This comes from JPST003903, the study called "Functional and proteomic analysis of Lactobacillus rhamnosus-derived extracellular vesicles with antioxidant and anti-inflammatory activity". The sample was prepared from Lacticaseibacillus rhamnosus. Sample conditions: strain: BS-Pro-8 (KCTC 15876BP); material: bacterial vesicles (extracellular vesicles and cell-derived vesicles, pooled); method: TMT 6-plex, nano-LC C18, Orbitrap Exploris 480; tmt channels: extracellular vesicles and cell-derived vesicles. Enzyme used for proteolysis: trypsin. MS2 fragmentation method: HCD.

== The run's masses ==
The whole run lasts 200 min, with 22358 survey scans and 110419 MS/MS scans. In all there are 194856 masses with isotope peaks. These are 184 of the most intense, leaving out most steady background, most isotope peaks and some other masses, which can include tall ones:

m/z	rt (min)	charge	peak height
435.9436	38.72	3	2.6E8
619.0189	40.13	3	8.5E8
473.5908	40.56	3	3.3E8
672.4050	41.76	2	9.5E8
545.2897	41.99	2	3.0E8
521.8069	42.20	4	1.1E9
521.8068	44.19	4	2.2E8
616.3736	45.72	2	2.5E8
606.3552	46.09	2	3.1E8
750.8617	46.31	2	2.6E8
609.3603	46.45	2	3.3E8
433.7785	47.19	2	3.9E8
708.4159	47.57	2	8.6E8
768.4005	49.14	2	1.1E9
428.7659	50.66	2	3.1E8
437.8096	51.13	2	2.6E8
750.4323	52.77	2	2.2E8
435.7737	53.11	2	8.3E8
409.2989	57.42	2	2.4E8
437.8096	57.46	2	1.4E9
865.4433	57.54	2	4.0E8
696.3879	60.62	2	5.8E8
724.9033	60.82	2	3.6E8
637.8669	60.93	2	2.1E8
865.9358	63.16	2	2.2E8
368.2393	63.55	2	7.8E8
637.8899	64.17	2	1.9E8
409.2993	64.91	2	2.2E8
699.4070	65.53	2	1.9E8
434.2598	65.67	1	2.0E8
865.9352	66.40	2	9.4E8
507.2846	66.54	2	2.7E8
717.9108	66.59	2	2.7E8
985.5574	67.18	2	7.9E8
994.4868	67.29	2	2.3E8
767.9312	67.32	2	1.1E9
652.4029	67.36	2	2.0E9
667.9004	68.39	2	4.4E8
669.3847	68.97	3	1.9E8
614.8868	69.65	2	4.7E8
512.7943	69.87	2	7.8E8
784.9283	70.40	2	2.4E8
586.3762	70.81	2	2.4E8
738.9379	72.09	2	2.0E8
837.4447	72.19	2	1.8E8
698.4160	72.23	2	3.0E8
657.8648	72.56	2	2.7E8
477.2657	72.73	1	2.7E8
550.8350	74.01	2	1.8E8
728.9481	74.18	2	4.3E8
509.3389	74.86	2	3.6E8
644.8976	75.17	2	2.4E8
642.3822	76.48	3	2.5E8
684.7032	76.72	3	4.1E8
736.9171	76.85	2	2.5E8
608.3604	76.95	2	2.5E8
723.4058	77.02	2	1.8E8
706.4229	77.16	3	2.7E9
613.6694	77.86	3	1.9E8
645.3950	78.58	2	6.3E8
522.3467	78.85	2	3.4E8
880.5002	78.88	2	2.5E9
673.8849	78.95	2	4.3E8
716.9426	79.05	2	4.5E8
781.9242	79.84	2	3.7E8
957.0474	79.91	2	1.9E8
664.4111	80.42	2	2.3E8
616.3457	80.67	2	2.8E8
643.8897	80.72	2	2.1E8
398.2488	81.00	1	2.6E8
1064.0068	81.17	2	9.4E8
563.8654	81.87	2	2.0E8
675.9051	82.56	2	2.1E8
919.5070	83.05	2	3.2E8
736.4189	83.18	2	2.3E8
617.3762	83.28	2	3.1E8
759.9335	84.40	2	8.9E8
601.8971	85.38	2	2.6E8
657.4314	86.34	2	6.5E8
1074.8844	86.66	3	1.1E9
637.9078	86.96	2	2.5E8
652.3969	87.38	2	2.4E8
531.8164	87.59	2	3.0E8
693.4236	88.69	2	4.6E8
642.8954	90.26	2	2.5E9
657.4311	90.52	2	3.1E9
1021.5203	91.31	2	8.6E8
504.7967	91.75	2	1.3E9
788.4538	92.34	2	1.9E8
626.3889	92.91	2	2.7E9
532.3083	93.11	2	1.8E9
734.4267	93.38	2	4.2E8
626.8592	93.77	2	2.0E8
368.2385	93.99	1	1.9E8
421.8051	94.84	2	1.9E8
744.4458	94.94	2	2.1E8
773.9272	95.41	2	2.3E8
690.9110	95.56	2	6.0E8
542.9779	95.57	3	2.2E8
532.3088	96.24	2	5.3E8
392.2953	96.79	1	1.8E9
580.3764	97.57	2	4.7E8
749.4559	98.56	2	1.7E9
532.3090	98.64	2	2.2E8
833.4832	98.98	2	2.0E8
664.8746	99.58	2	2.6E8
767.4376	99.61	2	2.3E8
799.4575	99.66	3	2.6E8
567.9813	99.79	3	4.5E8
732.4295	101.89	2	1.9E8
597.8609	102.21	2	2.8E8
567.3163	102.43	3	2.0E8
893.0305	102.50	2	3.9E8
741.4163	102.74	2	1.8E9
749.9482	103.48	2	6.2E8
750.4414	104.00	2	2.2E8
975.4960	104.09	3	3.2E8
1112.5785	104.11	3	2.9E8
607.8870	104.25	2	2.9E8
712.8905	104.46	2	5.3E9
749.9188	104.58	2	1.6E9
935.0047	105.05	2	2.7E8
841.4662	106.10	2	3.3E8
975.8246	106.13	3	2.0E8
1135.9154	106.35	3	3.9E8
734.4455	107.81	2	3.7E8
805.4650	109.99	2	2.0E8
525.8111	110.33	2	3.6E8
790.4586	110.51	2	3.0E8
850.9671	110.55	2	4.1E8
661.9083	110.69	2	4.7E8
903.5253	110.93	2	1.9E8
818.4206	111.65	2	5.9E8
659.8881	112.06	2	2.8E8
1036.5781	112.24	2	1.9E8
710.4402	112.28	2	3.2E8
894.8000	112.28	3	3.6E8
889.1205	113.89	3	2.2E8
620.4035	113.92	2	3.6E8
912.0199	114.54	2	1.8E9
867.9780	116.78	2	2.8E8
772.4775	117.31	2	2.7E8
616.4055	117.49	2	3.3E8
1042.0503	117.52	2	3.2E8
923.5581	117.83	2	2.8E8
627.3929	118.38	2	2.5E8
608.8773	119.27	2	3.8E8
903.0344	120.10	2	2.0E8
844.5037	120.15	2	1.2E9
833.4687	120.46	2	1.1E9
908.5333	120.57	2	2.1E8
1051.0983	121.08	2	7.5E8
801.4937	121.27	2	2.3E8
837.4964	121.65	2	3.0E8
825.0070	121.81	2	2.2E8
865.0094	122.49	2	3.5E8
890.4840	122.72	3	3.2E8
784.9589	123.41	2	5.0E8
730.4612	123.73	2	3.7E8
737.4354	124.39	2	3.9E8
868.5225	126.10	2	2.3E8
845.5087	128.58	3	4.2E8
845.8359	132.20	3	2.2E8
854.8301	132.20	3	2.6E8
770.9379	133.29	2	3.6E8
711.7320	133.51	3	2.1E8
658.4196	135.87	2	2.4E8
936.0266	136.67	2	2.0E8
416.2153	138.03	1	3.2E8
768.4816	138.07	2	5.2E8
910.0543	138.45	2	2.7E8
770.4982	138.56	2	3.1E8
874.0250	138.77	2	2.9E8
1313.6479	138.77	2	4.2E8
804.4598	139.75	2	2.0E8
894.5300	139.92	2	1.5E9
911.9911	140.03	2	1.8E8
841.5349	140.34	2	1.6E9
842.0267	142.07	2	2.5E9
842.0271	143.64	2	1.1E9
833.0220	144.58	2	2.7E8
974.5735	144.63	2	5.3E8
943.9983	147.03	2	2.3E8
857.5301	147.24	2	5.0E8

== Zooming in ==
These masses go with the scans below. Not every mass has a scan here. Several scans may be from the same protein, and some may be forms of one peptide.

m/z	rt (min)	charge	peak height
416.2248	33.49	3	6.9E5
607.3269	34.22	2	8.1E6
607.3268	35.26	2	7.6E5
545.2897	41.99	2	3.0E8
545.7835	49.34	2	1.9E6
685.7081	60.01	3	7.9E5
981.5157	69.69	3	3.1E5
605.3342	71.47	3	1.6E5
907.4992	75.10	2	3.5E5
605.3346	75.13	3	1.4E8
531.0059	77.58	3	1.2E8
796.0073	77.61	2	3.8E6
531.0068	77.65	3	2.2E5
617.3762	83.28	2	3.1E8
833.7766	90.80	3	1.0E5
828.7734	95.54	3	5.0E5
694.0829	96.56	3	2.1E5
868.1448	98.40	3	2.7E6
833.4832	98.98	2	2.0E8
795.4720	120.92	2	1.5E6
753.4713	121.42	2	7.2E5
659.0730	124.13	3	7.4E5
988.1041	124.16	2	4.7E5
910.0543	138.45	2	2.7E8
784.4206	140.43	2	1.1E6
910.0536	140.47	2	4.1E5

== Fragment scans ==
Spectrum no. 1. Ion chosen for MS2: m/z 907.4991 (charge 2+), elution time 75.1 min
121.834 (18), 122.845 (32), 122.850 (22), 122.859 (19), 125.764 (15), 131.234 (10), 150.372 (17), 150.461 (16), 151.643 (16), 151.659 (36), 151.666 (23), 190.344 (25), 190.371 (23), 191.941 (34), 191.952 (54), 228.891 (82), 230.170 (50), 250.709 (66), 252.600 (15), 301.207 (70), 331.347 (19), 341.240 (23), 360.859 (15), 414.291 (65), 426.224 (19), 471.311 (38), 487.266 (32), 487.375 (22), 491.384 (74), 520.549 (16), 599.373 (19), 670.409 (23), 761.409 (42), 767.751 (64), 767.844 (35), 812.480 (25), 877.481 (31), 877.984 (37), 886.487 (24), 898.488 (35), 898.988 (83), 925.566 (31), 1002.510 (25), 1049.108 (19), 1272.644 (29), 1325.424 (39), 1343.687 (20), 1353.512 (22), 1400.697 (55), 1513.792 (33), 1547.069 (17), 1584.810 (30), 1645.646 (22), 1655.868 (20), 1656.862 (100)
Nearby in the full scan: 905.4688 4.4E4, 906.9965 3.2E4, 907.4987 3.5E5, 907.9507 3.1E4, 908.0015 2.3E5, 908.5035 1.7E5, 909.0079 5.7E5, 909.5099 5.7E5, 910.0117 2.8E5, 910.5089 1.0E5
Best hit: (+229.16)-AIGAGAAAIYVSNHGGR (confidence 0.99)
From: L-lactate oxidase (E6L36_03015, A0AB74IAN4)
Peaks accounted for: 230.170 (tag ion), 301.207 (b1), 414.291 (b2), 426.224 (y4), 471.311 (b3), 599.373 (b5), 670.409 (b6), 812.480 (b8), 898.488 (p-H2O²⁺), 898.988 (p-NH3²⁺), 925.566 (b9), 1002.510 (y9), 1272.644 (y13), 1343.687 (y14), 1400.697 (y15), 1513.792 (y16)

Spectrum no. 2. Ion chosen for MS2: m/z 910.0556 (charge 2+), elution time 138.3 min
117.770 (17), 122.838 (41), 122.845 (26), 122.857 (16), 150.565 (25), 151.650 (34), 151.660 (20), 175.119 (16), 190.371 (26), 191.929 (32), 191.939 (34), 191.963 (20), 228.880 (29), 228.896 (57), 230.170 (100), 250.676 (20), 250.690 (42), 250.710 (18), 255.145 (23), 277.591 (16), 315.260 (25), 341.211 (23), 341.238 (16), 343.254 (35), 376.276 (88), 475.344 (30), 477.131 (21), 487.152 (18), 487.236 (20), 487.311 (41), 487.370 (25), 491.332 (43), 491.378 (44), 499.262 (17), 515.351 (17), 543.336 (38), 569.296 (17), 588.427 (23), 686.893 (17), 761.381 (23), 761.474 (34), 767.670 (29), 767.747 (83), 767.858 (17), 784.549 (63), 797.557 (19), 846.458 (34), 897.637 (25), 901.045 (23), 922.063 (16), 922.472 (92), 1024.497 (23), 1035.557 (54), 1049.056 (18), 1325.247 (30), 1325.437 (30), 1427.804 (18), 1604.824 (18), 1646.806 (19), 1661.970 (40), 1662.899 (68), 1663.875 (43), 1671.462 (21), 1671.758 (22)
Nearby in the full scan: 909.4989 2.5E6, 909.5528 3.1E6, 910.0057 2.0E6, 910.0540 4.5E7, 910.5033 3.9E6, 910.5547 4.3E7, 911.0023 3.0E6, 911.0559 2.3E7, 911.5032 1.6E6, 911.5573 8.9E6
Best hit: (+229.16)-IAEYTDLPVIVK(+229.16) (confidence 0.99)
From: L-lactate oxidase (E6L36_03015, A0AB74IAN4)
Peaks accounted for: 230.170 (tag ion), 315.260 (a1), 343.254 (b1), 376.276 (y1), 475.344 (y2), 543.336 (b3), 588.427 (y3), 784.549 (y5), 897.637 (y6), 901.045 (p-H2O²⁺), 922.472 (b6), 1035.557 (b7)

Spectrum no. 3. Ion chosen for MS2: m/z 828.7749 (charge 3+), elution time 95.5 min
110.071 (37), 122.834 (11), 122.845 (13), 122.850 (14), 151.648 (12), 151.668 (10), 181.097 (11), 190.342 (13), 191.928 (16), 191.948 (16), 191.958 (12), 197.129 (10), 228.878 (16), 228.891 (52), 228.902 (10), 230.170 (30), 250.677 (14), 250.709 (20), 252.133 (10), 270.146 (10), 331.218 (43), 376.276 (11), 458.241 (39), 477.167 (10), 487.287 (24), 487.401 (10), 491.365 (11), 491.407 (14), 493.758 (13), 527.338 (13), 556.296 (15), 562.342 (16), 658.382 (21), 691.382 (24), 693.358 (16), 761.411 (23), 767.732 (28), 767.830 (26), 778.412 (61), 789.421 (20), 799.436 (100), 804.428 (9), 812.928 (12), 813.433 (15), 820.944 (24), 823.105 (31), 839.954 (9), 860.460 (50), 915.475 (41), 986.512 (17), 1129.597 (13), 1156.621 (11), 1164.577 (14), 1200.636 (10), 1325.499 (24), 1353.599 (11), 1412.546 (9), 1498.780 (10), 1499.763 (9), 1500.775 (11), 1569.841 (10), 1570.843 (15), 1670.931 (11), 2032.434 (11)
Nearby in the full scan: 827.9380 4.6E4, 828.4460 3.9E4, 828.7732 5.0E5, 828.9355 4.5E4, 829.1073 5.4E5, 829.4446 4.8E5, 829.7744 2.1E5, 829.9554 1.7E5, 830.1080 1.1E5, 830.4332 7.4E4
Best hit: (+229.16)-TPVMMAPTAAQGLAHSQ(+0.98)GEK(+229.16) (confidence 0.99)
From: L-lactate oxidase (E6L36_03015, A0AB74IAN4)
Peaks accounted for: 110.071 (imm. H), 197.129 (PV internal), 230.170 (tag ion), 252.133 (APT-H2O internal), 270.146 (APT internal), 331.218 (b1), 376.276 (y1), 458.241 (y6²⁺), 493.758 (y7²⁺), 527.338 (b3), 562.342 (y3), 658.382 (b4), 691.382 (y4), 778.412 (y5), 789.421 (b5), 812.928 (y14²⁺), 813.433 (y14²⁺ iso1), 823.105 (p-NH3³⁺), 860.460 (b6), 915.475 (y6), 986.512 (y7), 1129.597 (b9), 1156.621 (y9), 1200.636 (b10), 1569.841 (b14), 1570.843 (b14 iso1)

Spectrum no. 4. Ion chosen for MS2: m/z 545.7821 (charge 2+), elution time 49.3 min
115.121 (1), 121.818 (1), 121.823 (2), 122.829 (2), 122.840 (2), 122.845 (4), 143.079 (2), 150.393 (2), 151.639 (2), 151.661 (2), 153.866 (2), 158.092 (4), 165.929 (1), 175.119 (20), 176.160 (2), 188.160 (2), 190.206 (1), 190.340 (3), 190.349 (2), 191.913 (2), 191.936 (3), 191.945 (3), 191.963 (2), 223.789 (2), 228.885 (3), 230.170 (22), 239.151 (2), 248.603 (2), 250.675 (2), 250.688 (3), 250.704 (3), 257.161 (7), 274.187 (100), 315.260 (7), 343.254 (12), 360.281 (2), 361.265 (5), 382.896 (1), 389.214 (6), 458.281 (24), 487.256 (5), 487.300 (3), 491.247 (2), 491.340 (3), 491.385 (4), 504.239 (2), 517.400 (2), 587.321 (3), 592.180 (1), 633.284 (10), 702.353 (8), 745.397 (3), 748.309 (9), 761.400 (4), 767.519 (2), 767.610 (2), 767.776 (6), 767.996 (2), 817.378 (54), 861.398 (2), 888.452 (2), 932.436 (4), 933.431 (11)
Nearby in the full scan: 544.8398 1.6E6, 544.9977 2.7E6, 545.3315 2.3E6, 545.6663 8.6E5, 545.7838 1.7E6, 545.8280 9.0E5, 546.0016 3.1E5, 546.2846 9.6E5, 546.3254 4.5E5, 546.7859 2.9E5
Best hit: (+229.16)-IN(+0.98)EDDVR (confidence 0.99)
From: L-lactate oxidase (E6L36_03015, A0AB74IAN4)
Peaks accounted for: 158.092 (y1-NH3), 175.119 (y1), 230.170 (tag ion), 257.161 (y2-NH3), 274.187 (y2), 315.260 (a1), 343.254 (b1), 389.214 (y3), 458.281 (b2), 504.239 (y4), 587.321 (b3), 633.284 (y5), 702.353 (b4), 748.309 (y6), 817.378 (b5)

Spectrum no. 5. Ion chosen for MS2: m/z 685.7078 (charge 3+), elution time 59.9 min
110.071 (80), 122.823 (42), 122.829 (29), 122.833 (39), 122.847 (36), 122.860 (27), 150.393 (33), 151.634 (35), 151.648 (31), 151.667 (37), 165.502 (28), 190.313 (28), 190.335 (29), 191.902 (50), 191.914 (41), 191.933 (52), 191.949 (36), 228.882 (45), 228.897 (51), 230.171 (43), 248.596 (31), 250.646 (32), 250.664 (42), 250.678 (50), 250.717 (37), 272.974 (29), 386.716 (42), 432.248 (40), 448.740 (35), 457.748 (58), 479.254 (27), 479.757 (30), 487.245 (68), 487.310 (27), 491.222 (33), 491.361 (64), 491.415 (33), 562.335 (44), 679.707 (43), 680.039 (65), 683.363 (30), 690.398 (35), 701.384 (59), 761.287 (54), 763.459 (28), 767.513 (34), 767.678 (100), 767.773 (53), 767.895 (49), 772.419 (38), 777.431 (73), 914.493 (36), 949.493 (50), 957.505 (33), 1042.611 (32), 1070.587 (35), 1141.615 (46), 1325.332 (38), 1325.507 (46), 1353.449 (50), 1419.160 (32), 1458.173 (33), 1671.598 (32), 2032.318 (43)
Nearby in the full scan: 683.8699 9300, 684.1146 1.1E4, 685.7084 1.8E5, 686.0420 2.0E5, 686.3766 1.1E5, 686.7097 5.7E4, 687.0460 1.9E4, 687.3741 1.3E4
Best hit: (+229.16)-MAPTAAQGLAHSQGEK(+229.16) (confidence 0.99)
From: L-lactate oxidase (E6L36_03015, A0AB74IAN4)
Peaks accounted for: 110.071 (imm. H), 230.171 (tag ion), 432.248 (b2), 448.740 (y6-H2O²⁺), 457.748 (y6²⁺), 487.310 (y2-H2O), 562.335 (y3), 679.707 (p-H2O³⁺), 680.039 (p-NH3³⁺), 683.363 (b12²⁺), 690.398 (y4), 701.384 (b5), 772.419 (b6), 777.431 (y5), 914.493 (y6), 957.505 (b8), 1070.587 (b9), 1141.615 (b10)

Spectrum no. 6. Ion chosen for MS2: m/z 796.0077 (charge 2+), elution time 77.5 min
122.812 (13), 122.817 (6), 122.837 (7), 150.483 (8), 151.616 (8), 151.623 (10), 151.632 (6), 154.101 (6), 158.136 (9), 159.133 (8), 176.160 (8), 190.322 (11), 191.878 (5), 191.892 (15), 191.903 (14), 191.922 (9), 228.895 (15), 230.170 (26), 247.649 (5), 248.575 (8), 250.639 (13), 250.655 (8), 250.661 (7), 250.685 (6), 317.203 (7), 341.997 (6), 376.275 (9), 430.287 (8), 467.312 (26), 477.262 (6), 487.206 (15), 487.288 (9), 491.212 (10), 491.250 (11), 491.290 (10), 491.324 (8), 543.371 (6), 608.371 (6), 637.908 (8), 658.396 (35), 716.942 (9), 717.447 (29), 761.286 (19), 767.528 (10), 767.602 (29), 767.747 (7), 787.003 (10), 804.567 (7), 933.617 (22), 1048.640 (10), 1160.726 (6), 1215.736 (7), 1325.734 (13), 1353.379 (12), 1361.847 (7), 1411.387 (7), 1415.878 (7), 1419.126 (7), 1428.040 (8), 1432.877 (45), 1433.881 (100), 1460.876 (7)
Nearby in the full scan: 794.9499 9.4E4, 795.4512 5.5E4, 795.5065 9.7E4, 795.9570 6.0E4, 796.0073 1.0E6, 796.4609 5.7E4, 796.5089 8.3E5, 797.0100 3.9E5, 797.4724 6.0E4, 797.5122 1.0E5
Best hit: (+229.16)-SLLDEAK(+229.16)K(+229.16) (confidence 0.99)
From: L-lactate oxidase (E6L36_03015, A0AB74IAN4)
Peaks accounted for: 230.170 (tag ion), 317.203 (b1), 376.275 (y1), 430.287 (b2), 467.312 (y4²⁺), 543.371 (b3), 608.371 (b7²⁺), 637.908 (y7²⁺), 658.396 (b4), 787.003 (p-H2O²⁺), 804.567 (y3), 933.617 (y4), 1048.640 (y5), 1215.736 (b7)

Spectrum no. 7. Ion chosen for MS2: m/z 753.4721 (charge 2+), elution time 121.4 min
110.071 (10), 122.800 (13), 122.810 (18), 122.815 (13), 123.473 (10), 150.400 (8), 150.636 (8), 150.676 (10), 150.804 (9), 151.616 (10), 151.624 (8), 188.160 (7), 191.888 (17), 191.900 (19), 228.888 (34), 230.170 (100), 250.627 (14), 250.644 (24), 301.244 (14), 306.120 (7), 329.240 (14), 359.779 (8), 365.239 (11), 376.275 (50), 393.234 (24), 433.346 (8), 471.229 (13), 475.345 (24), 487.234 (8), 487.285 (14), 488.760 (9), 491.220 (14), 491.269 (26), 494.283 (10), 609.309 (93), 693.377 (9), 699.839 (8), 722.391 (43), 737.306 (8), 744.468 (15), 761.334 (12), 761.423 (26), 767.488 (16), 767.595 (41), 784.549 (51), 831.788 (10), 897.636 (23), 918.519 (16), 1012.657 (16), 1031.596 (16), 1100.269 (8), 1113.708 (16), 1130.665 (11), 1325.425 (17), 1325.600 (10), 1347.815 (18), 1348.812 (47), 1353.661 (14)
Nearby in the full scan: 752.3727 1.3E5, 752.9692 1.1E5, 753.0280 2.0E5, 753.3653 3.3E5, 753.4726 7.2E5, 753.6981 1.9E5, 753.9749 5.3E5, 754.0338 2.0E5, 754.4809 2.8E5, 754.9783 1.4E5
Against scan 2, the neutral mass is about 313.17 Da lighter. Shared peaks include that scan's y1, y2, y5 and y6. Moved by the same mass: scan 2's b6 to 609.309 (b3 here), b7 to 722.391 (b4 here).
Best hit: (+229.16)-YTDLPVIVK(+229.16) (confidence 0.99)
From: L-lactate oxidase (E6L36_03015, A0AB74IAN4)
Peaks accounted for: 230.170 (tag ion), 365.239 (a1), 376.275 (y1), 393.234 (b1), 475.345 (y2), 494.283 (b2), 609.309 (b3), 722.391 (b4), 744.468 (p-H2O²⁺), 784.549 (y5), 897.636 (y6), 918.519 (b6), 1012.657 (y7), 1031.596 (b7), 1113.708 (y8), 1130.665 (b8)

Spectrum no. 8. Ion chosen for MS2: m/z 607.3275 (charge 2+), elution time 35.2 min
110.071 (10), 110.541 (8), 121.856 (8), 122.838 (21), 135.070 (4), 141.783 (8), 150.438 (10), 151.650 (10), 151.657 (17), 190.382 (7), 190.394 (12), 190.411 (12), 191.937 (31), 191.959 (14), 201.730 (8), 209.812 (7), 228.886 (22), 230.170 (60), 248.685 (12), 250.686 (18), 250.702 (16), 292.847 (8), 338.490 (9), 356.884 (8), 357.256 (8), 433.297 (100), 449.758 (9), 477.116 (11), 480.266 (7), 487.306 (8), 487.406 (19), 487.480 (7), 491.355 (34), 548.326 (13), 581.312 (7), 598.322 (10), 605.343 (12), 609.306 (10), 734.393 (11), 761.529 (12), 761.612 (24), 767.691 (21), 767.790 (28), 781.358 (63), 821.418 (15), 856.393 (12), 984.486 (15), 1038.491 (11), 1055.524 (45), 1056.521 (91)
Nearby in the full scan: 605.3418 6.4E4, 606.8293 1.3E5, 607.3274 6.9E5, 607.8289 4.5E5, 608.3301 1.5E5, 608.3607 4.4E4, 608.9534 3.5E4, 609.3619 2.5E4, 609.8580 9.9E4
Best hit: (+229.16)-YSEGDGK(+229.16) (confidence 0.99)
From: L-lactate oxidase (E6L36_03015, A0AB74IAN4)
Peaks accounted for: 230.170 (tag ion), 433.297 (y2), 480.266 (b2), 548.326 (y3), 581.312 (a3), 598.322 (p-H2O²⁺), 605.343 (y4), 609.306 (b3), 734.393 (y5), 781.358 (b5), 821.418 (y6)

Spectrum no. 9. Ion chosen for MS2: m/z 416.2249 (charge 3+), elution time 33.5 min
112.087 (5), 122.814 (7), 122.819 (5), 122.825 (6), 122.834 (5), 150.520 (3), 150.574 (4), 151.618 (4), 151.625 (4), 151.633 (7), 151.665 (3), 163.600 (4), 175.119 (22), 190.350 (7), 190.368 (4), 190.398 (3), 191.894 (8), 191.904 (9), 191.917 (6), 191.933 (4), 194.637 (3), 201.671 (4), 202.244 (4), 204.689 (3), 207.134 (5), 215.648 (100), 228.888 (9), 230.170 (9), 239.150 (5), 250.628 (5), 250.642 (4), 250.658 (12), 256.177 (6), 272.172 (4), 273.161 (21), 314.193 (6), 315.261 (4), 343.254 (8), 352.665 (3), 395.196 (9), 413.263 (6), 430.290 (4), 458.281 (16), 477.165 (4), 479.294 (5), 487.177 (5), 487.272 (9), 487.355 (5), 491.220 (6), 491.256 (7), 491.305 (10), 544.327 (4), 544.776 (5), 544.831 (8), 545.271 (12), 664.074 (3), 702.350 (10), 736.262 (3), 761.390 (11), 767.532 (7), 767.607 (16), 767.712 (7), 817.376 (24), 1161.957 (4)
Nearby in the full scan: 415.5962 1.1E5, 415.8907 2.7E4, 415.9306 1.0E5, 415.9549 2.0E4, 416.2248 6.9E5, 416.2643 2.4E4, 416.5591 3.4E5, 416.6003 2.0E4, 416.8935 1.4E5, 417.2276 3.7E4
Against scan 4, the neutral mass is about 156.10 Da heavier. The peaks in common include that scan's b1, b2, b4, b5 and y1. Moved by the same mass: scan 4's y2 to 430.290 (y3 here).
Best hit: (+229.16)-IN(+0.98)EDDVRR (confidence 0.98)
From: L-lactate oxidase (E6L36_03015, A0AB74IAN4)
Peaks accounted for: 112.087 (imm. R-NH3), 175.119 (y1), 207.134 (y3-NH3²⁺), 215.648 (y3²⁺), 230.170 (tag ion), 256.177 (VR internal), 273.161 (y4²⁺), 314.193 (y2-NH3), 315.261 (a1), 343.254 (b1), 395.196 (y6²⁺), 413.263 (y3-NH3), 430.290 (y3), 458.281 (b2), 702.350 (b4), 817.376 (b5)

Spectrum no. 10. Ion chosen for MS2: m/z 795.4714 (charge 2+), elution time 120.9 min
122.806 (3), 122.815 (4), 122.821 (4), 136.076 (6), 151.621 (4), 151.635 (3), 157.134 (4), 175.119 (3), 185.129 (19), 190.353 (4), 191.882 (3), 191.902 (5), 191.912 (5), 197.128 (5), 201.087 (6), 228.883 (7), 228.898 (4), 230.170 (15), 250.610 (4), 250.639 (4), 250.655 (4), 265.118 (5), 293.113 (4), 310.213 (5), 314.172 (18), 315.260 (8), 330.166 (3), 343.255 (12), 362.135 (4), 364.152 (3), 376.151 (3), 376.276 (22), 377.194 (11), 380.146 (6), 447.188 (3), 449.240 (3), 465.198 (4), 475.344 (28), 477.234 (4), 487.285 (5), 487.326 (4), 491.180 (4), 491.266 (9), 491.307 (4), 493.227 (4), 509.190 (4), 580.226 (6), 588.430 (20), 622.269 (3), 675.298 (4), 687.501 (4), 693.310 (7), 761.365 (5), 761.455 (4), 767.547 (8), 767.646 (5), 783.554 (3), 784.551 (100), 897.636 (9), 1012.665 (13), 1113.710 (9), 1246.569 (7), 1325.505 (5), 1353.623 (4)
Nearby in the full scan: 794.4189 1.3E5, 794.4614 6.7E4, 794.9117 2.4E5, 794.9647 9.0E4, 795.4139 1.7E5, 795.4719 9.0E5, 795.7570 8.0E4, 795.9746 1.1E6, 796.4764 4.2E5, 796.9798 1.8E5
Relative to scan 2, this peptide measures about 229.17 Da lighter. Recurring here: scan 2's y1, y2, y3, y5 and y6. Moved by the same mass: scan 2's b3 to 314.172, b6 to 693.310.
Best hit: IAEYTDLPVIVK(+229.16) (confidence 0.99)
From: L-lactate oxidase (E6L36_03015, A0AB74IAN4)
Peaks accounted for: 136.076 (imm. Y), 157.134 (a2), 185.129 (b2), 197.128 (PV internal), 201.087 (AE internal), 230.170 (tag ion), 265.118 (YT internal), 293.113 (EY internal), 310.213 (LPV internal), 314.172 (b3), 330.166 (TDL internal), 362.135 (YTD-H2O internal), 364.152 (AEY internal), 376.276 (y1), 380.146 (YTD internal), 449.240 (a4), 465.198 (AEYT internal), 475.344 (y2), 477.234 (b4), 493.227 (YTDL internal), 509.190 (EYTD internal), 588.430 (y3), 675.298 (b6-H2O), 687.501 (y4), 693.310 (b6), 784.551 (y5), 897.636 (y6), 1012.665 (y7), 1113.710 (y8)

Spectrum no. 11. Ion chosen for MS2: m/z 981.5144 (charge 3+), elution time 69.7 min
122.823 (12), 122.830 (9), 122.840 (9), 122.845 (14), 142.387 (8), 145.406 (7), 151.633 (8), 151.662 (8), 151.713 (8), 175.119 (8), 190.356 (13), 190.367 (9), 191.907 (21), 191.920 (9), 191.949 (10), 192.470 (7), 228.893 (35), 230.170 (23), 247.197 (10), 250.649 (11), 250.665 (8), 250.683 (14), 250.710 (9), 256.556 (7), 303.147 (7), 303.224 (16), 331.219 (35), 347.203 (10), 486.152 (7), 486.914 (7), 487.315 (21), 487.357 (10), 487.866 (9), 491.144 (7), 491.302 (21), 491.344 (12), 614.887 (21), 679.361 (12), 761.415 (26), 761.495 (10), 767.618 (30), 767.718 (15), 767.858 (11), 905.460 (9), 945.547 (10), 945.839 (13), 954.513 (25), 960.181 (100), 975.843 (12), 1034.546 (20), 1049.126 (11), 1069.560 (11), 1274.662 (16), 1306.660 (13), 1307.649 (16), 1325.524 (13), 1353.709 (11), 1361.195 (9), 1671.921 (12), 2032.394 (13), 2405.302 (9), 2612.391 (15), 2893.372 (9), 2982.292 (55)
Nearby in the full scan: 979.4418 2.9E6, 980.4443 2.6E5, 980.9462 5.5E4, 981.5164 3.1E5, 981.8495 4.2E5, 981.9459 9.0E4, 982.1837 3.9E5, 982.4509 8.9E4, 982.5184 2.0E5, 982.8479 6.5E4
Best hit: (+229.16)-TPVMM(+15.99)APTAAQGLAHSQGEK(+229.16)DTAR (confidence 0.50) or (+229.16)-TPVM(+15.99)MAPTAAQGLAHSQGEK(+229.16)DTAR (confidence 0.35)
Same sequence; the site is what is uncertain.
From: L-lactate oxidase (E6L36_03015, A0AB74IAN4)
Fragments explained for the leading candidate: 175.119 (y1), 230.170 (tag ion), 303.224 (a1), 331.219 (b1), 347.203 (y3), 679.361 (y10²⁺), 905.460 (b16²⁺), 960.181 (p-CH4SO³⁺), 975.843 (p-NH3³⁺), 1069.560 (y19²⁺), 1274.662 (y23-CH4SO²⁺), 1306.660 (y23²⁺)

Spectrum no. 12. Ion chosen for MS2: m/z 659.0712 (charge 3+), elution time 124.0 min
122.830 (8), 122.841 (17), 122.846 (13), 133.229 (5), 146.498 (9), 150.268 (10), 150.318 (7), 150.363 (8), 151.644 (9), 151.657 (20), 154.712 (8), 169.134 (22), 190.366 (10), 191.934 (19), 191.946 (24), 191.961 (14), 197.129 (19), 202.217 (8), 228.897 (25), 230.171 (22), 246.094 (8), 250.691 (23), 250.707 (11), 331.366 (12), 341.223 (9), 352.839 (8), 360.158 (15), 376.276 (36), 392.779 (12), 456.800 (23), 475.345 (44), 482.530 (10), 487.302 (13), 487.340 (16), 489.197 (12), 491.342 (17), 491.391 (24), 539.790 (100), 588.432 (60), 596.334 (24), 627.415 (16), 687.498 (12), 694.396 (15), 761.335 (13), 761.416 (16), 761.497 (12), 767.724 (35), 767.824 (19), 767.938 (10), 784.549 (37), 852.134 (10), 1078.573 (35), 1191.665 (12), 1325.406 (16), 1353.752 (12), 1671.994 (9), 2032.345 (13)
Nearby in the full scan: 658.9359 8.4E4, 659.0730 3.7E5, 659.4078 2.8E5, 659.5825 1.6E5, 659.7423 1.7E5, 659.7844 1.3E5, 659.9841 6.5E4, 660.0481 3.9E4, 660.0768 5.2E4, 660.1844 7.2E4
Against scan 2, the neutral mass is about 156.10 Da heavier. Recurring here: scan 2's y1, y2, y3 and y5. Moved by the same mass: that scan's b6 to 1078.573 (b7 here), b7 to 1191.665 (b8 here).
Best hit: (+229.16)-RIAEYTDLPVIVK(+229.16) (confidence 0.99)
From: L-lactate oxidase (E6L36_03015, A0AB74IAN4)
Peaks accounted for: 230.171 (tag ion), 376.276 (y1), 392.779 (y5²⁺), 475.345 (y2), 539.790 (b7²⁺), 588.432 (y3), 596.334 (b8²⁺), 687.498 (y4), 694.396 (b10²⁺), 784.549 (y5), 1078.573 (b7), 1191.665 (b8)

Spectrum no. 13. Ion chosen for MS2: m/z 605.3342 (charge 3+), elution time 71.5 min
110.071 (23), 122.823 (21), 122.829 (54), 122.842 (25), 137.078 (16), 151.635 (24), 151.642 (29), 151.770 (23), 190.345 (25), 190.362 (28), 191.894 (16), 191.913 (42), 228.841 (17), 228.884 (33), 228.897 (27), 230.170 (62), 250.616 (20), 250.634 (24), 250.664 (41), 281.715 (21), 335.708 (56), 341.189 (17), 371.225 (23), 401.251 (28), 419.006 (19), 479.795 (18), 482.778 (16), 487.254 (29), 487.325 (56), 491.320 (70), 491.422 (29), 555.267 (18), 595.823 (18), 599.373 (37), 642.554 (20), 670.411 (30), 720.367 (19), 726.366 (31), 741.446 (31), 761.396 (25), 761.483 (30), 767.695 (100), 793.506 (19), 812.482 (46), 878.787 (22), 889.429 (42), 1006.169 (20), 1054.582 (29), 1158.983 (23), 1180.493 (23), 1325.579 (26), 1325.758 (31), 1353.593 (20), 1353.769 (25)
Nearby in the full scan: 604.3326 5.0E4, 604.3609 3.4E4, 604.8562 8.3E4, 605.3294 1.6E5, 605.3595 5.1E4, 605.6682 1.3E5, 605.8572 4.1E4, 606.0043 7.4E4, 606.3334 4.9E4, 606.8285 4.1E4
Same neutral mass as scan 1, in a different charge state, but 4 min earlier. Recurring here: that scan's b5, b6 and b8.
Best hit: (+229.16)-AIGAGAAAIYVSNHGGR (confidence 0.90)
From: L-lactate oxidase (E6L36_03015, A0AB74IAN4)
Peaks accounted for: 110.071 (imm. H), 230.170 (tag ion), 599.373 (b5), 670.411 (b6), 726.366 (y7), 741.446 (b7), 812.482 (b8), 889.429 (y8)

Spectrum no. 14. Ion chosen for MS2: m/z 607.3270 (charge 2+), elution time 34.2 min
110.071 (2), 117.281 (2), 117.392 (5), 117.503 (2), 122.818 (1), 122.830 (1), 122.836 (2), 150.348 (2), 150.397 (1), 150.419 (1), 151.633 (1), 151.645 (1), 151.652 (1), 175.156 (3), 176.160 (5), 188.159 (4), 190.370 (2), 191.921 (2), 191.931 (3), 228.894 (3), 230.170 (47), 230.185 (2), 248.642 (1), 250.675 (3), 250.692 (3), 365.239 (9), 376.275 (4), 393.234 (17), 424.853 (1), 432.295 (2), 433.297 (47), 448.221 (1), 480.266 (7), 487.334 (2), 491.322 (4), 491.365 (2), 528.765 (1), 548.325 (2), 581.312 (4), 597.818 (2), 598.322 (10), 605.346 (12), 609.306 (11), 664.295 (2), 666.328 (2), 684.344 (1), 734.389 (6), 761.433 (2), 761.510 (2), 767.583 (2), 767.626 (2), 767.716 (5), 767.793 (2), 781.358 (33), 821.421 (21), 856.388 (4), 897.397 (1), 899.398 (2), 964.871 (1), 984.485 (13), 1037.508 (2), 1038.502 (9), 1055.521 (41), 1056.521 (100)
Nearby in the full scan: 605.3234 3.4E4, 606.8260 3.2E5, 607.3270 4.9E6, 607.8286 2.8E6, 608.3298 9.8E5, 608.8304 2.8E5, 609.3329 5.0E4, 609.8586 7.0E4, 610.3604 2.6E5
Same precursor as scan 8. The peaks in common include scan 8's b2, b3, b5, y2, y3, y4, y5 and y6.
Best hit: (+229.16)-YSEGDGK(+229.16) (confidence 0.99)
From: L-lactate oxidase (E6L36_03015, A0AB74IAN4)
Peaks accounted for: 230.170 (tag ion), 365.239 (a1), 376.275 (y1), 393.234 (b1), 433.297 (y2), 480.266 (b2), 548.325 (y3), 581.312 (a3), 598.322 (p-H2O²⁺), 605.346 (y4), 609.306 (b3), 666.328 (b4), 734.389 (y5), 781.358 (b5), 821.421 (y6)

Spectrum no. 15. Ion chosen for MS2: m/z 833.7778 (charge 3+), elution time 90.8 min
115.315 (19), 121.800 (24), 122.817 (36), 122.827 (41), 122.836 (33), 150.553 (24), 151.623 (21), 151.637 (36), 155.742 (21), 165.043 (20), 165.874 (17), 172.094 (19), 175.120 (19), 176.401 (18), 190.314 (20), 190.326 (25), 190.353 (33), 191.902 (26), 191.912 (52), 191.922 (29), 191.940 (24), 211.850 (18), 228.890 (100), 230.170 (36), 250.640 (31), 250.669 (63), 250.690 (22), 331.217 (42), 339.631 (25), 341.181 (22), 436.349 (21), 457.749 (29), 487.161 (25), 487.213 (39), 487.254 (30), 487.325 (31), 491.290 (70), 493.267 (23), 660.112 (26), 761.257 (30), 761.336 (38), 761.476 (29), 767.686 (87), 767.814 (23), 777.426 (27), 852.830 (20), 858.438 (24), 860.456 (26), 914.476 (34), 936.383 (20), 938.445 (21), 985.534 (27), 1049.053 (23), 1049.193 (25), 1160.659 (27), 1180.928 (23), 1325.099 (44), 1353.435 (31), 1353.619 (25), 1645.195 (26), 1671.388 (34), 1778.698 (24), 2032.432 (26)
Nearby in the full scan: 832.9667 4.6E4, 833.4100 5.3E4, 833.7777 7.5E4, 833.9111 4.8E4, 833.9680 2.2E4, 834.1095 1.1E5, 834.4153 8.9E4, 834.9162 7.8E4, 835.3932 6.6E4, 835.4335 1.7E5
Best hit: (+229.16)-TPVMM(+15.99)APTAAQGLAHSQGEK(+229.16) (confidence 0.30) or (+229.16)-TPVM(+15.99)MAPTAAQGLAHSQGEK(+229.16) (confidence 0.30) or anything else (confidence 0.40)
Same sequence; the site is what is uncertain.
From: L-lactate oxidase (E6L36_03015, A0AB74IAN4), if the peptide is right
Fragments explained for the leading candidate: 230.170 (tag ion), 331.217 (b1), 457.749 (y6²⁺), 493.267 (y7²⁺), 777.426 (y5), 858.438 (b6-H2O), 914.476 (y6), 985.534 (y7)

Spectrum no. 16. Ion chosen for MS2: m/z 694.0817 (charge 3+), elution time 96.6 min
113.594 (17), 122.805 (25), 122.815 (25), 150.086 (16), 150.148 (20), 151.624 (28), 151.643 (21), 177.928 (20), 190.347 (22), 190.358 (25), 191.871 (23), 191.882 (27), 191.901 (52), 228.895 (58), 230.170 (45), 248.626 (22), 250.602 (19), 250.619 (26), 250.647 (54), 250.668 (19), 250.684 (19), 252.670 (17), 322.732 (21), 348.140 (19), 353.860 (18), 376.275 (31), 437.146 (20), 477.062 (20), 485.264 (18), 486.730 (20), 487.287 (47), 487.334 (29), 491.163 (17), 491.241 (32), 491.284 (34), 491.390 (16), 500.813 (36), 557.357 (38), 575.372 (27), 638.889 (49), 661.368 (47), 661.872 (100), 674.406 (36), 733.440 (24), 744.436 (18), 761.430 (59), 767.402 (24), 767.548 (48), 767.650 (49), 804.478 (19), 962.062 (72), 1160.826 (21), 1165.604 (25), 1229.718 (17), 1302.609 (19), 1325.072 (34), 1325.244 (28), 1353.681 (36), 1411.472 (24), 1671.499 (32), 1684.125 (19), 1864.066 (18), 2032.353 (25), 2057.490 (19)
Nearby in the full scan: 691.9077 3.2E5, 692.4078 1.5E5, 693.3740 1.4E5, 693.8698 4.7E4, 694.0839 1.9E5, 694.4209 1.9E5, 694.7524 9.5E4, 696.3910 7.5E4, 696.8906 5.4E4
Best hit: (+229.16)-GK(+229.16)GIGEIYASAAQK(+229.16) (confidence 0.99)
From: L-lactate oxidase (E6L36_03015, A0AB74IAN4)
Peaks accounted for: 230.170 (tag ion), 252.670 (y2²⁺), 322.732 (b2²⁺), 376.275 (y1), 500.813 (b6²⁺), 557.357 (b7²⁺), 575.372 (y3), 638.889 (b8²⁺), 674.406 (b9²⁺), 733.440 (y5), 744.436 (b11-H2O²⁺), 804.478 (y6)

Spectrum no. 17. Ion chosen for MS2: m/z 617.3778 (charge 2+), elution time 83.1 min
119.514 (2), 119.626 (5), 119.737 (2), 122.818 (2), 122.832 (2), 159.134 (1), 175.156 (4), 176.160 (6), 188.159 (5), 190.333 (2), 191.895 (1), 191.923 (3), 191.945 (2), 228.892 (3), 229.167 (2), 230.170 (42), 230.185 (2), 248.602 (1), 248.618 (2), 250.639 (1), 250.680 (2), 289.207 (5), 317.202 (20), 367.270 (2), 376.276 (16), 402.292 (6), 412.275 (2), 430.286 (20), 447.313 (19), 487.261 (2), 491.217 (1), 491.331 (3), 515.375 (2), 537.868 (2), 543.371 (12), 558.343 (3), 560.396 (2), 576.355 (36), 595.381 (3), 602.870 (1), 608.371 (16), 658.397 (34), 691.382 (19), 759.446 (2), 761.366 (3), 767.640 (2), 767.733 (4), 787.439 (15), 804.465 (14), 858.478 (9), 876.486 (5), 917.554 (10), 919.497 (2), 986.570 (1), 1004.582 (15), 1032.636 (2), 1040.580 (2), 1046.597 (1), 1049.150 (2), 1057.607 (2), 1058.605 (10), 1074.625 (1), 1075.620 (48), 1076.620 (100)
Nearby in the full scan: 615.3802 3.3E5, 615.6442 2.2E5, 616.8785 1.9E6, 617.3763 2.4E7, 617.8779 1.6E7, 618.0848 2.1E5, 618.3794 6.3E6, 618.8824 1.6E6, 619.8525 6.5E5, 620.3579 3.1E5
Relative to scan 6, the neutral mass is about 357.26 Da lighter. Shared peaks include that scan's b1, b2, b3, b4 and y1. Shifted by that mass: scan 6's b7 to 858.478 (b6 here), y3 to 447.313 (y2 here), y4 to 576.355 (y3 here), y5 to 691.382 (y4 here).
Best hit: (+229.16)-SLLDEAK(+229.16) (confidence 0.99)
From: L-lactate oxidase (E6L36_03015, A0AB74IAN4)
Peaks accounted for: 230.170 (tag ion), 289.207 (a1), 317.202 (b1), 376.276 (y1), 402.292 (a2), 412.275 (b2-H2O), 430.286 (b2), 447.313 (y2), 515.375 (a3), 543.371 (b3), 558.343 (y3-H2O), 576.355 (y3), 608.371 (p-H2O²⁺), 658.397 (b4), 691.382 (y4), 759.446 (a5), 787.439 (b5), 804.465 (y5), 858.478 (b6), 917.554 (y6)

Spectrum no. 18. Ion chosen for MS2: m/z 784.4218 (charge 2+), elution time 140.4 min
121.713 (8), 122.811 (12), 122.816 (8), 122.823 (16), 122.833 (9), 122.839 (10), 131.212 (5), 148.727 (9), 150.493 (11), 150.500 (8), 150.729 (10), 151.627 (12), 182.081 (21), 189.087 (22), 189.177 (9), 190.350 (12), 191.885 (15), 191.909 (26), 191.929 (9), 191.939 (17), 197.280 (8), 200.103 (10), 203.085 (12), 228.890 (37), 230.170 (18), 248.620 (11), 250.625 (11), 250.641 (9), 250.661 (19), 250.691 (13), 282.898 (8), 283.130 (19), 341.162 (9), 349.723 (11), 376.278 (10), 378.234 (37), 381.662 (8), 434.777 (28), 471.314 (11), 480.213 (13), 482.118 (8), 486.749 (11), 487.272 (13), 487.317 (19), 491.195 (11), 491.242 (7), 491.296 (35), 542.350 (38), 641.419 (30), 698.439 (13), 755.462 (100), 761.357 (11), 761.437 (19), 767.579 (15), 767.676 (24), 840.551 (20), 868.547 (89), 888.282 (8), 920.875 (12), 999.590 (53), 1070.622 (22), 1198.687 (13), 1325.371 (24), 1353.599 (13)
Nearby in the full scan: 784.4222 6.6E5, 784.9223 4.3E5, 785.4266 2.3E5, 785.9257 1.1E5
Best hit: (+229.16)-GLAAVGGLMAQSTY (confidence 0.99)
From: L-lactate oxidase (E6L36_03015, A0AB74IAN4)
Peaks accounted for: 182.081 (y1), 230.170 (tag ion), 283.130 (y2), 471.314 (b3), 480.213 (y4-H2O), 542.350 (b4), 641.419 (b5), 698.439 (b6), 755.462 (b7), 840.551 (a8), 868.547 (b8), 999.590 (b9), 1070.622 (b10), 1198.687 (b11)

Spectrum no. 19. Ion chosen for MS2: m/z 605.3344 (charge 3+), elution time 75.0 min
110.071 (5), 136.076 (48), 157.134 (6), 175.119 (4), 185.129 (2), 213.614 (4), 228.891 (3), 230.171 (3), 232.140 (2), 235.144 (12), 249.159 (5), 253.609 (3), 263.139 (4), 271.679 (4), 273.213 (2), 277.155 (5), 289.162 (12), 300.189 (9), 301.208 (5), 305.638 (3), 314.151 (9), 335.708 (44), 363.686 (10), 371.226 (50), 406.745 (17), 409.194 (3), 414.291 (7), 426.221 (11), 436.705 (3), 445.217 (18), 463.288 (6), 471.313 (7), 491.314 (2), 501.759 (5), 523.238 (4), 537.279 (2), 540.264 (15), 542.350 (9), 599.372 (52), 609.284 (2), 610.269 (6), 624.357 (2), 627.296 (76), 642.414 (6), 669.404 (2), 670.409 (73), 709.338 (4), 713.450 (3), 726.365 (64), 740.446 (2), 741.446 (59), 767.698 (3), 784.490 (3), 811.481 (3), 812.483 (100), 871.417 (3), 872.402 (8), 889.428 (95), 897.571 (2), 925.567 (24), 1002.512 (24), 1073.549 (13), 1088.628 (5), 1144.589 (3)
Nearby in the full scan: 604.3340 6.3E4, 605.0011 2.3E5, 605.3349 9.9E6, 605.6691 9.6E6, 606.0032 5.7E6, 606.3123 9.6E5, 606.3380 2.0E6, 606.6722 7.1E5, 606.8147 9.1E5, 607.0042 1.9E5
Same precursor as scan 13, but 4 min later. Recurring here: scan 13's b5, b6, b7, b8, y7 and y8.
Best hit: (+229.16)-AIGAGAAAIYVSNHGGR (confidence 0.99)
From: L-lactate oxidase (E6L36_03015, A0AB74IAN4)
Peaks accounted for: 110.071 (imm. H), 136.076 (imm. Y), 157.134 (AI-CO internal), 175.119 (y1), 185.129 (AI internal), 213.614 (y4²⁺), 230.171 (tag ion), 232.140 (y2), 235.144 (YV-CO internal), 249.159 (IY-CO internal), 263.139 (YV internal), 273.213 (a1), 277.155 (IY internal), 289.162 (y3), 301.208 (b1), 305.638 (y6-NH3²⁺), 314.151 (y6²⁺), 363.686 (y7²⁺), 409.194 (y4-NH3), 414.291 (b2), 426.221 (y4), 436.705 (y8-NH3²⁺), 445.217 (y8²⁺), 471.313 (b3), 501.759 (y9²⁺), 523.238 (y5-NH3), 537.279 (y10²⁺), 540.264 (y5), 542.350 (b4), 599.372 (b5), 609.284 (y6-H2O), 610.269 (y6-NH3), 627.296 (y6), 642.414 (a6), 670.409 (b6), 709.338 (y7-NH3), 713.450 (a7), 726.365 (y7), 741.446 (b7), 784.490 (a8), 812.483 (b8), 871.417 (y8-H2O), 872.402 (y8-NH3), 889.428 (y8), 897.571 (a9), 925.567 (b9), 1002.512 (y9), 1073.549 (y10), 1088.628 (b10), 1144.589 (y11)

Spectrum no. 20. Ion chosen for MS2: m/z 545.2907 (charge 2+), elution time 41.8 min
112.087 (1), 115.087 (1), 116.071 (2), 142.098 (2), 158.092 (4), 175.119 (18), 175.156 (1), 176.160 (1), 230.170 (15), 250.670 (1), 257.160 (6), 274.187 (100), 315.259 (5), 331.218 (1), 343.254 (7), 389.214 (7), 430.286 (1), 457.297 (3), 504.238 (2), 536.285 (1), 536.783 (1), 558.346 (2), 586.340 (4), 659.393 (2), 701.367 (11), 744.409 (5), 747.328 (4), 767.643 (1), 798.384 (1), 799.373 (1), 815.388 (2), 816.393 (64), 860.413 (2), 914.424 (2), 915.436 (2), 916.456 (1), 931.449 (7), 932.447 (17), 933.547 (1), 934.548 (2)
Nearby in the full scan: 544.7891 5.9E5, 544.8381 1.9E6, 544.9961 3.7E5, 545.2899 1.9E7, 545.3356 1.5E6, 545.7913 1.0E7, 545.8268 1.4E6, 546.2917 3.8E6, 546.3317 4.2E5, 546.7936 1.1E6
Compared with scan 4, this peptide measures about 0.98 Da lighter. Recurring here: that scan's b1, y1, y2, y3 and y4. Moved by the same mass: scan 4's b2 to 457.297, b3 to 586.340, b4 to 701.367, b5 to 816.393, y6 to 747.328.
Best hit: (+229.16)-INEDDVR (confidence 0.98)
From: L-lactate oxidase (E6L36_03015, A0AB74IAN4)
Peaks accounted for: 112.087 (imm. R-NH3), 158.092 (y1-NH3), 175.119 (y1), 230.170 (tag ion), 257.160 (y2-NH3), 274.187 (y2), 315.259 (a1), 343.254 (b1), 389.214 (y3), 457.297 (b2), 504.238 (y4), 536.285 (p-H2O²⁺), 536.783 (p-H2O²⁺ iso1), 558.346 (a3), 586.340 (b3), 701.367 (b4), 747.328 (y6), 798.384 (b5-H2O), 799.373 (b5-NH3), 816.393 (b5)

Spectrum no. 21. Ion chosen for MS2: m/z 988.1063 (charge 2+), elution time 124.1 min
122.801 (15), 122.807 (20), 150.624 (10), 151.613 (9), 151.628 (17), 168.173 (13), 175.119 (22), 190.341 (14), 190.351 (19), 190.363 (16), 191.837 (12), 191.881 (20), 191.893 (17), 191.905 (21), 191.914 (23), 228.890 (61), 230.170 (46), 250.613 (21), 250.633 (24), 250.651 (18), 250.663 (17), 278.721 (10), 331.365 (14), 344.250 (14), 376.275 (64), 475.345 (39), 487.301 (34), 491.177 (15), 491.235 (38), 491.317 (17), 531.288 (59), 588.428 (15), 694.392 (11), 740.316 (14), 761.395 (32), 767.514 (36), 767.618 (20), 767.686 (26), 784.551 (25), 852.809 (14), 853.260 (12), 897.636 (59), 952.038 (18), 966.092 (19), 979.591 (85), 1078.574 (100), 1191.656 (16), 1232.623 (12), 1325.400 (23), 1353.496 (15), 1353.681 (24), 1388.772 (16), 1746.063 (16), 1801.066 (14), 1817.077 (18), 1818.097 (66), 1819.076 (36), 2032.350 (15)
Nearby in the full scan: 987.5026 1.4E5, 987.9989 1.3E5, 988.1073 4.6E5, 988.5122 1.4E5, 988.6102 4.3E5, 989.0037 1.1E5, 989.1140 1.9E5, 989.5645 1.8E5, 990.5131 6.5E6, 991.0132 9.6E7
The same neutral mass as scan 12, in a different charge state and at about the same time. Shared peaks include scan 12's b7, b8, b10²⁺, y1, y2, y3 and y5.
Best hit: (+229.16)-RIAEYTDLPVIVK(+229.16) (confidence 0.90)
From: L-lactate oxidase (E6L36_03015, A0AB74IAN4)
Peaks accounted for: 230.170 (tag ion), 376.275 (y1), 475.345 (y2), 588.428 (y3), 694.392 (b10²⁺), 784.551 (y5), 897.636 (y6), 979.591 (p-NH3²⁺), 1078.574 (b7), 1191.656 (b8)

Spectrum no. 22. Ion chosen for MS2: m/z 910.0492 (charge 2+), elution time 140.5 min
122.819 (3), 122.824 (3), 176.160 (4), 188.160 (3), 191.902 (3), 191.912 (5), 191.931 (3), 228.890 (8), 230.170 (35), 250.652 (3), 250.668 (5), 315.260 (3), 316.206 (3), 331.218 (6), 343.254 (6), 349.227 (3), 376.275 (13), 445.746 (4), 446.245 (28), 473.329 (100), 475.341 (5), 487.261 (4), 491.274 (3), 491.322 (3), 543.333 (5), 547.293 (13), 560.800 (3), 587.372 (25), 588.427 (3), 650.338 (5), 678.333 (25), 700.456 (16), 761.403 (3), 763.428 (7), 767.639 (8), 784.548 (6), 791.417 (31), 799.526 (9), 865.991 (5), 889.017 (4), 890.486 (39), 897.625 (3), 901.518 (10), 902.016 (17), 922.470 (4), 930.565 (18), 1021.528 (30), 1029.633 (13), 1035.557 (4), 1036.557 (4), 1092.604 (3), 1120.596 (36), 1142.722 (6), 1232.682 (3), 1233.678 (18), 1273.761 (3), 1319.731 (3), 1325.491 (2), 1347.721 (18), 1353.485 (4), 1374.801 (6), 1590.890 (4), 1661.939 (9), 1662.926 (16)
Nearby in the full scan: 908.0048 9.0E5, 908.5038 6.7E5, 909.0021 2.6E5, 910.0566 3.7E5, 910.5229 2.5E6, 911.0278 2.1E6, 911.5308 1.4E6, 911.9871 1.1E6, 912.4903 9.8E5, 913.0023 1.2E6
Same precursor as scan 2, but 2 min later. Shared peaks include scan 2's b3, b6, b7, y1, y2, y3, y5 and y6.
Best hit: (+229.16)-IAEYTDLPVIVK(+229.16) (confidence 0.90)
From: L-lactate oxidase (E6L36_03015, A0AB74IAN4)
Peaks accounted for: 230.170 (tag ion), 315.260 (a1), 343.254 (b1), 376.275 (y1), 475.341 (y2), 543.333 (b3), 588.427 (y3), 784.548 (y5), 897.625 (y6), 922.470 (b6), 1035.557 (b7), 1036.557 (b7 iso1)

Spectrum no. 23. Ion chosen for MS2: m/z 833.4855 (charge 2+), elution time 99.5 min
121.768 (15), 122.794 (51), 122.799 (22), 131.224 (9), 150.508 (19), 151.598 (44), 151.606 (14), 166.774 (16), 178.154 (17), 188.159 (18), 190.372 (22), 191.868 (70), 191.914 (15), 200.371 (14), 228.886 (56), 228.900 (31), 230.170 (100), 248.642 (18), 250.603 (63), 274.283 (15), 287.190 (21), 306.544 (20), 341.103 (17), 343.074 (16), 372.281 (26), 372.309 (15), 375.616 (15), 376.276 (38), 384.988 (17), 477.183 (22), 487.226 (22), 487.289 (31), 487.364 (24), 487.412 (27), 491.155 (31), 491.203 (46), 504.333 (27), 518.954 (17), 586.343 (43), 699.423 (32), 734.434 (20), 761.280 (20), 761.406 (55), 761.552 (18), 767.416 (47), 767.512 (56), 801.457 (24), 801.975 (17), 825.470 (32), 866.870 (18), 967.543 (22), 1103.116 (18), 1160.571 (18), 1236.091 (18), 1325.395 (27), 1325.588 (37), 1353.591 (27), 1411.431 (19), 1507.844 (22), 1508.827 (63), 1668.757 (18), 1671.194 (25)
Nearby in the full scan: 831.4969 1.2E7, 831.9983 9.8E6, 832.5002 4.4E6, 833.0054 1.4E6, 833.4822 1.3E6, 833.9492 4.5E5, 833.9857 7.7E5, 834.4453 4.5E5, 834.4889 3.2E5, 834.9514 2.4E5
Best hit: (+229.16)-GIGEIYASAAQK(+229.16) (confidence 0.60) or anything else (confidence 0.40)
From: L-lactate oxidase (E6L36_03015, A0AB74IAN4), if the peptide is right
Peaks accounted for: 230.170 (tag ion), 287.190 (b1), 372.281 (a2), 376.276 (y1), 504.333 (y2), 586.343 (b4), 699.423 (b5), 967.543 (y7)

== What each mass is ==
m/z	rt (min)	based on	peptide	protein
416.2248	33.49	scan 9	(+229.16)-IN(+0.98)EDDVRR	L-lactate oxidase (A0AB74IAN4)
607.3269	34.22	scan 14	(+229.16)-YSEGDGK(+229.16)	L-lactate oxidase (A0AB74IAN4)
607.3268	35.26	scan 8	(+229.16)-YSEGDGK(+229.16)	L-lactate oxidase (A0AB74IAN4)
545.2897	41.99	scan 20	(+229.16)-INEDDVR	L-lactate oxidase (A0AB74IAN4)
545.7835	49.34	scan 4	(+229.16)-IN(+0.98)EDDVR	L-lactate oxidase (A0AB74IAN4)
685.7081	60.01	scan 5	(+229.16)-MAPTAAQGLAHSQGEK(+229.16)	L-lactate oxidase (A0AB74IAN4)
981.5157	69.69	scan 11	(+229.16)-TPVMM(+15.99)APTAAQGLAHSQGEK(+229.16)DTAR (site uncertain)	L-lactate oxidase (A0AB74IAN4)
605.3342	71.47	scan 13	(+229.16)-AIGAGAAAIYVSNHGGR	L-lactate oxidase (A0AB74IAN4)
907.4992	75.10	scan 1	(+229.16)-AIGAGAAAIYVSNHGGR	L-lactate oxidase (A0AB74IAN4)
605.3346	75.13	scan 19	(+229.16)-AIGAGAAAIYVSNHGGR	L-lactate oxidase (A0AB74IAN4)
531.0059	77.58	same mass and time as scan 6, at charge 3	(+229.16)-SLLDEAK(+229.16)K(+229.16)	L-lactate oxidase (A0AB74IAN4)
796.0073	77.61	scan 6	(+229.16)-SLLDEAK(+229.16)K(+229.16)	L-lactate oxidase (A0AB74IAN4)
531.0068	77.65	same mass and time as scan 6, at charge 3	(+229.16)-SLLDEAK(+229.16)K(+229.16)	L-lactate oxidase (A0AB74IAN4)
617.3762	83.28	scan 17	(+229.16)-SLLDEAK(+229.16)	L-lactate oxidase (A0AB74IAN4)
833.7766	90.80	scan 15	(+229.16)-TPVMM(+15.99)APTAAQGLAHSQGEK(+229.16) (only a guess)	L-lactate oxidase (A0AB74IAN4), if the peptide is right
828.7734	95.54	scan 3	(+229.16)-TPVMMAPTAAQGLAHSQ(+0.98)GEK(+229.16)	L-lactate oxidase (A0AB74IAN4)
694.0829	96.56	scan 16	(+229.16)-GK(+229.16)GIGEIYASAAQK(+229.16)	L-lactate oxidase (A0AB74IAN4)
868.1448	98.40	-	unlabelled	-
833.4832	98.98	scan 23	(+229.16)-GIGEIYASAAQK(+229.16) (uncertain)	L-lactate oxidase (A0AB74IAN4), if the peptide is right
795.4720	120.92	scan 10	IAEYTDLPVIVK(+229.16)	L-lactate oxidase (A0AB74IAN4)
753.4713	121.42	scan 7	(+229.16)-YTDLPVIVK(+229.16)	L-lactate oxidase (A0AB74IAN4)
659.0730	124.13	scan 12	(+229.16)-RIAEYTDLPVIVK(+229.16)	L-lactate oxidase (A0AB74IAN4)
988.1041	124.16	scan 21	(+229.16)-RIAEYTDLPVIVK(+229.16)	L-lactate oxidase (A0AB74IAN4)
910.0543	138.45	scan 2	(+229.16)-IAEYTDLPVIVK(+229.16)	L-lactate oxidase (A0AB74IAN4)
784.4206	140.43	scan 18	(+229.16)-GLAAVGGLMAQSTY	L-lactate oxidase (A0AB74IAN4)
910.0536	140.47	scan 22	(+229.16)-IAEYTDLPVIVK(+229.16)	L-lactate oxidase (A0AB74IAN4)

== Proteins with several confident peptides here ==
- Scans 1, 2, 3, 4, 5, 6, 7, 8, 9, 10, 11, 12, 13, 14, 16, 17, 18, 19, 20, 21 and 22: 14 peptides of L-lactate oxidase (E6L36_03015, A0AB74IAN4). These scans cover residues 86-123, 155-162, 200-240 and 251-267 of its 371 residues. Scans 15 and 23 may belong here too.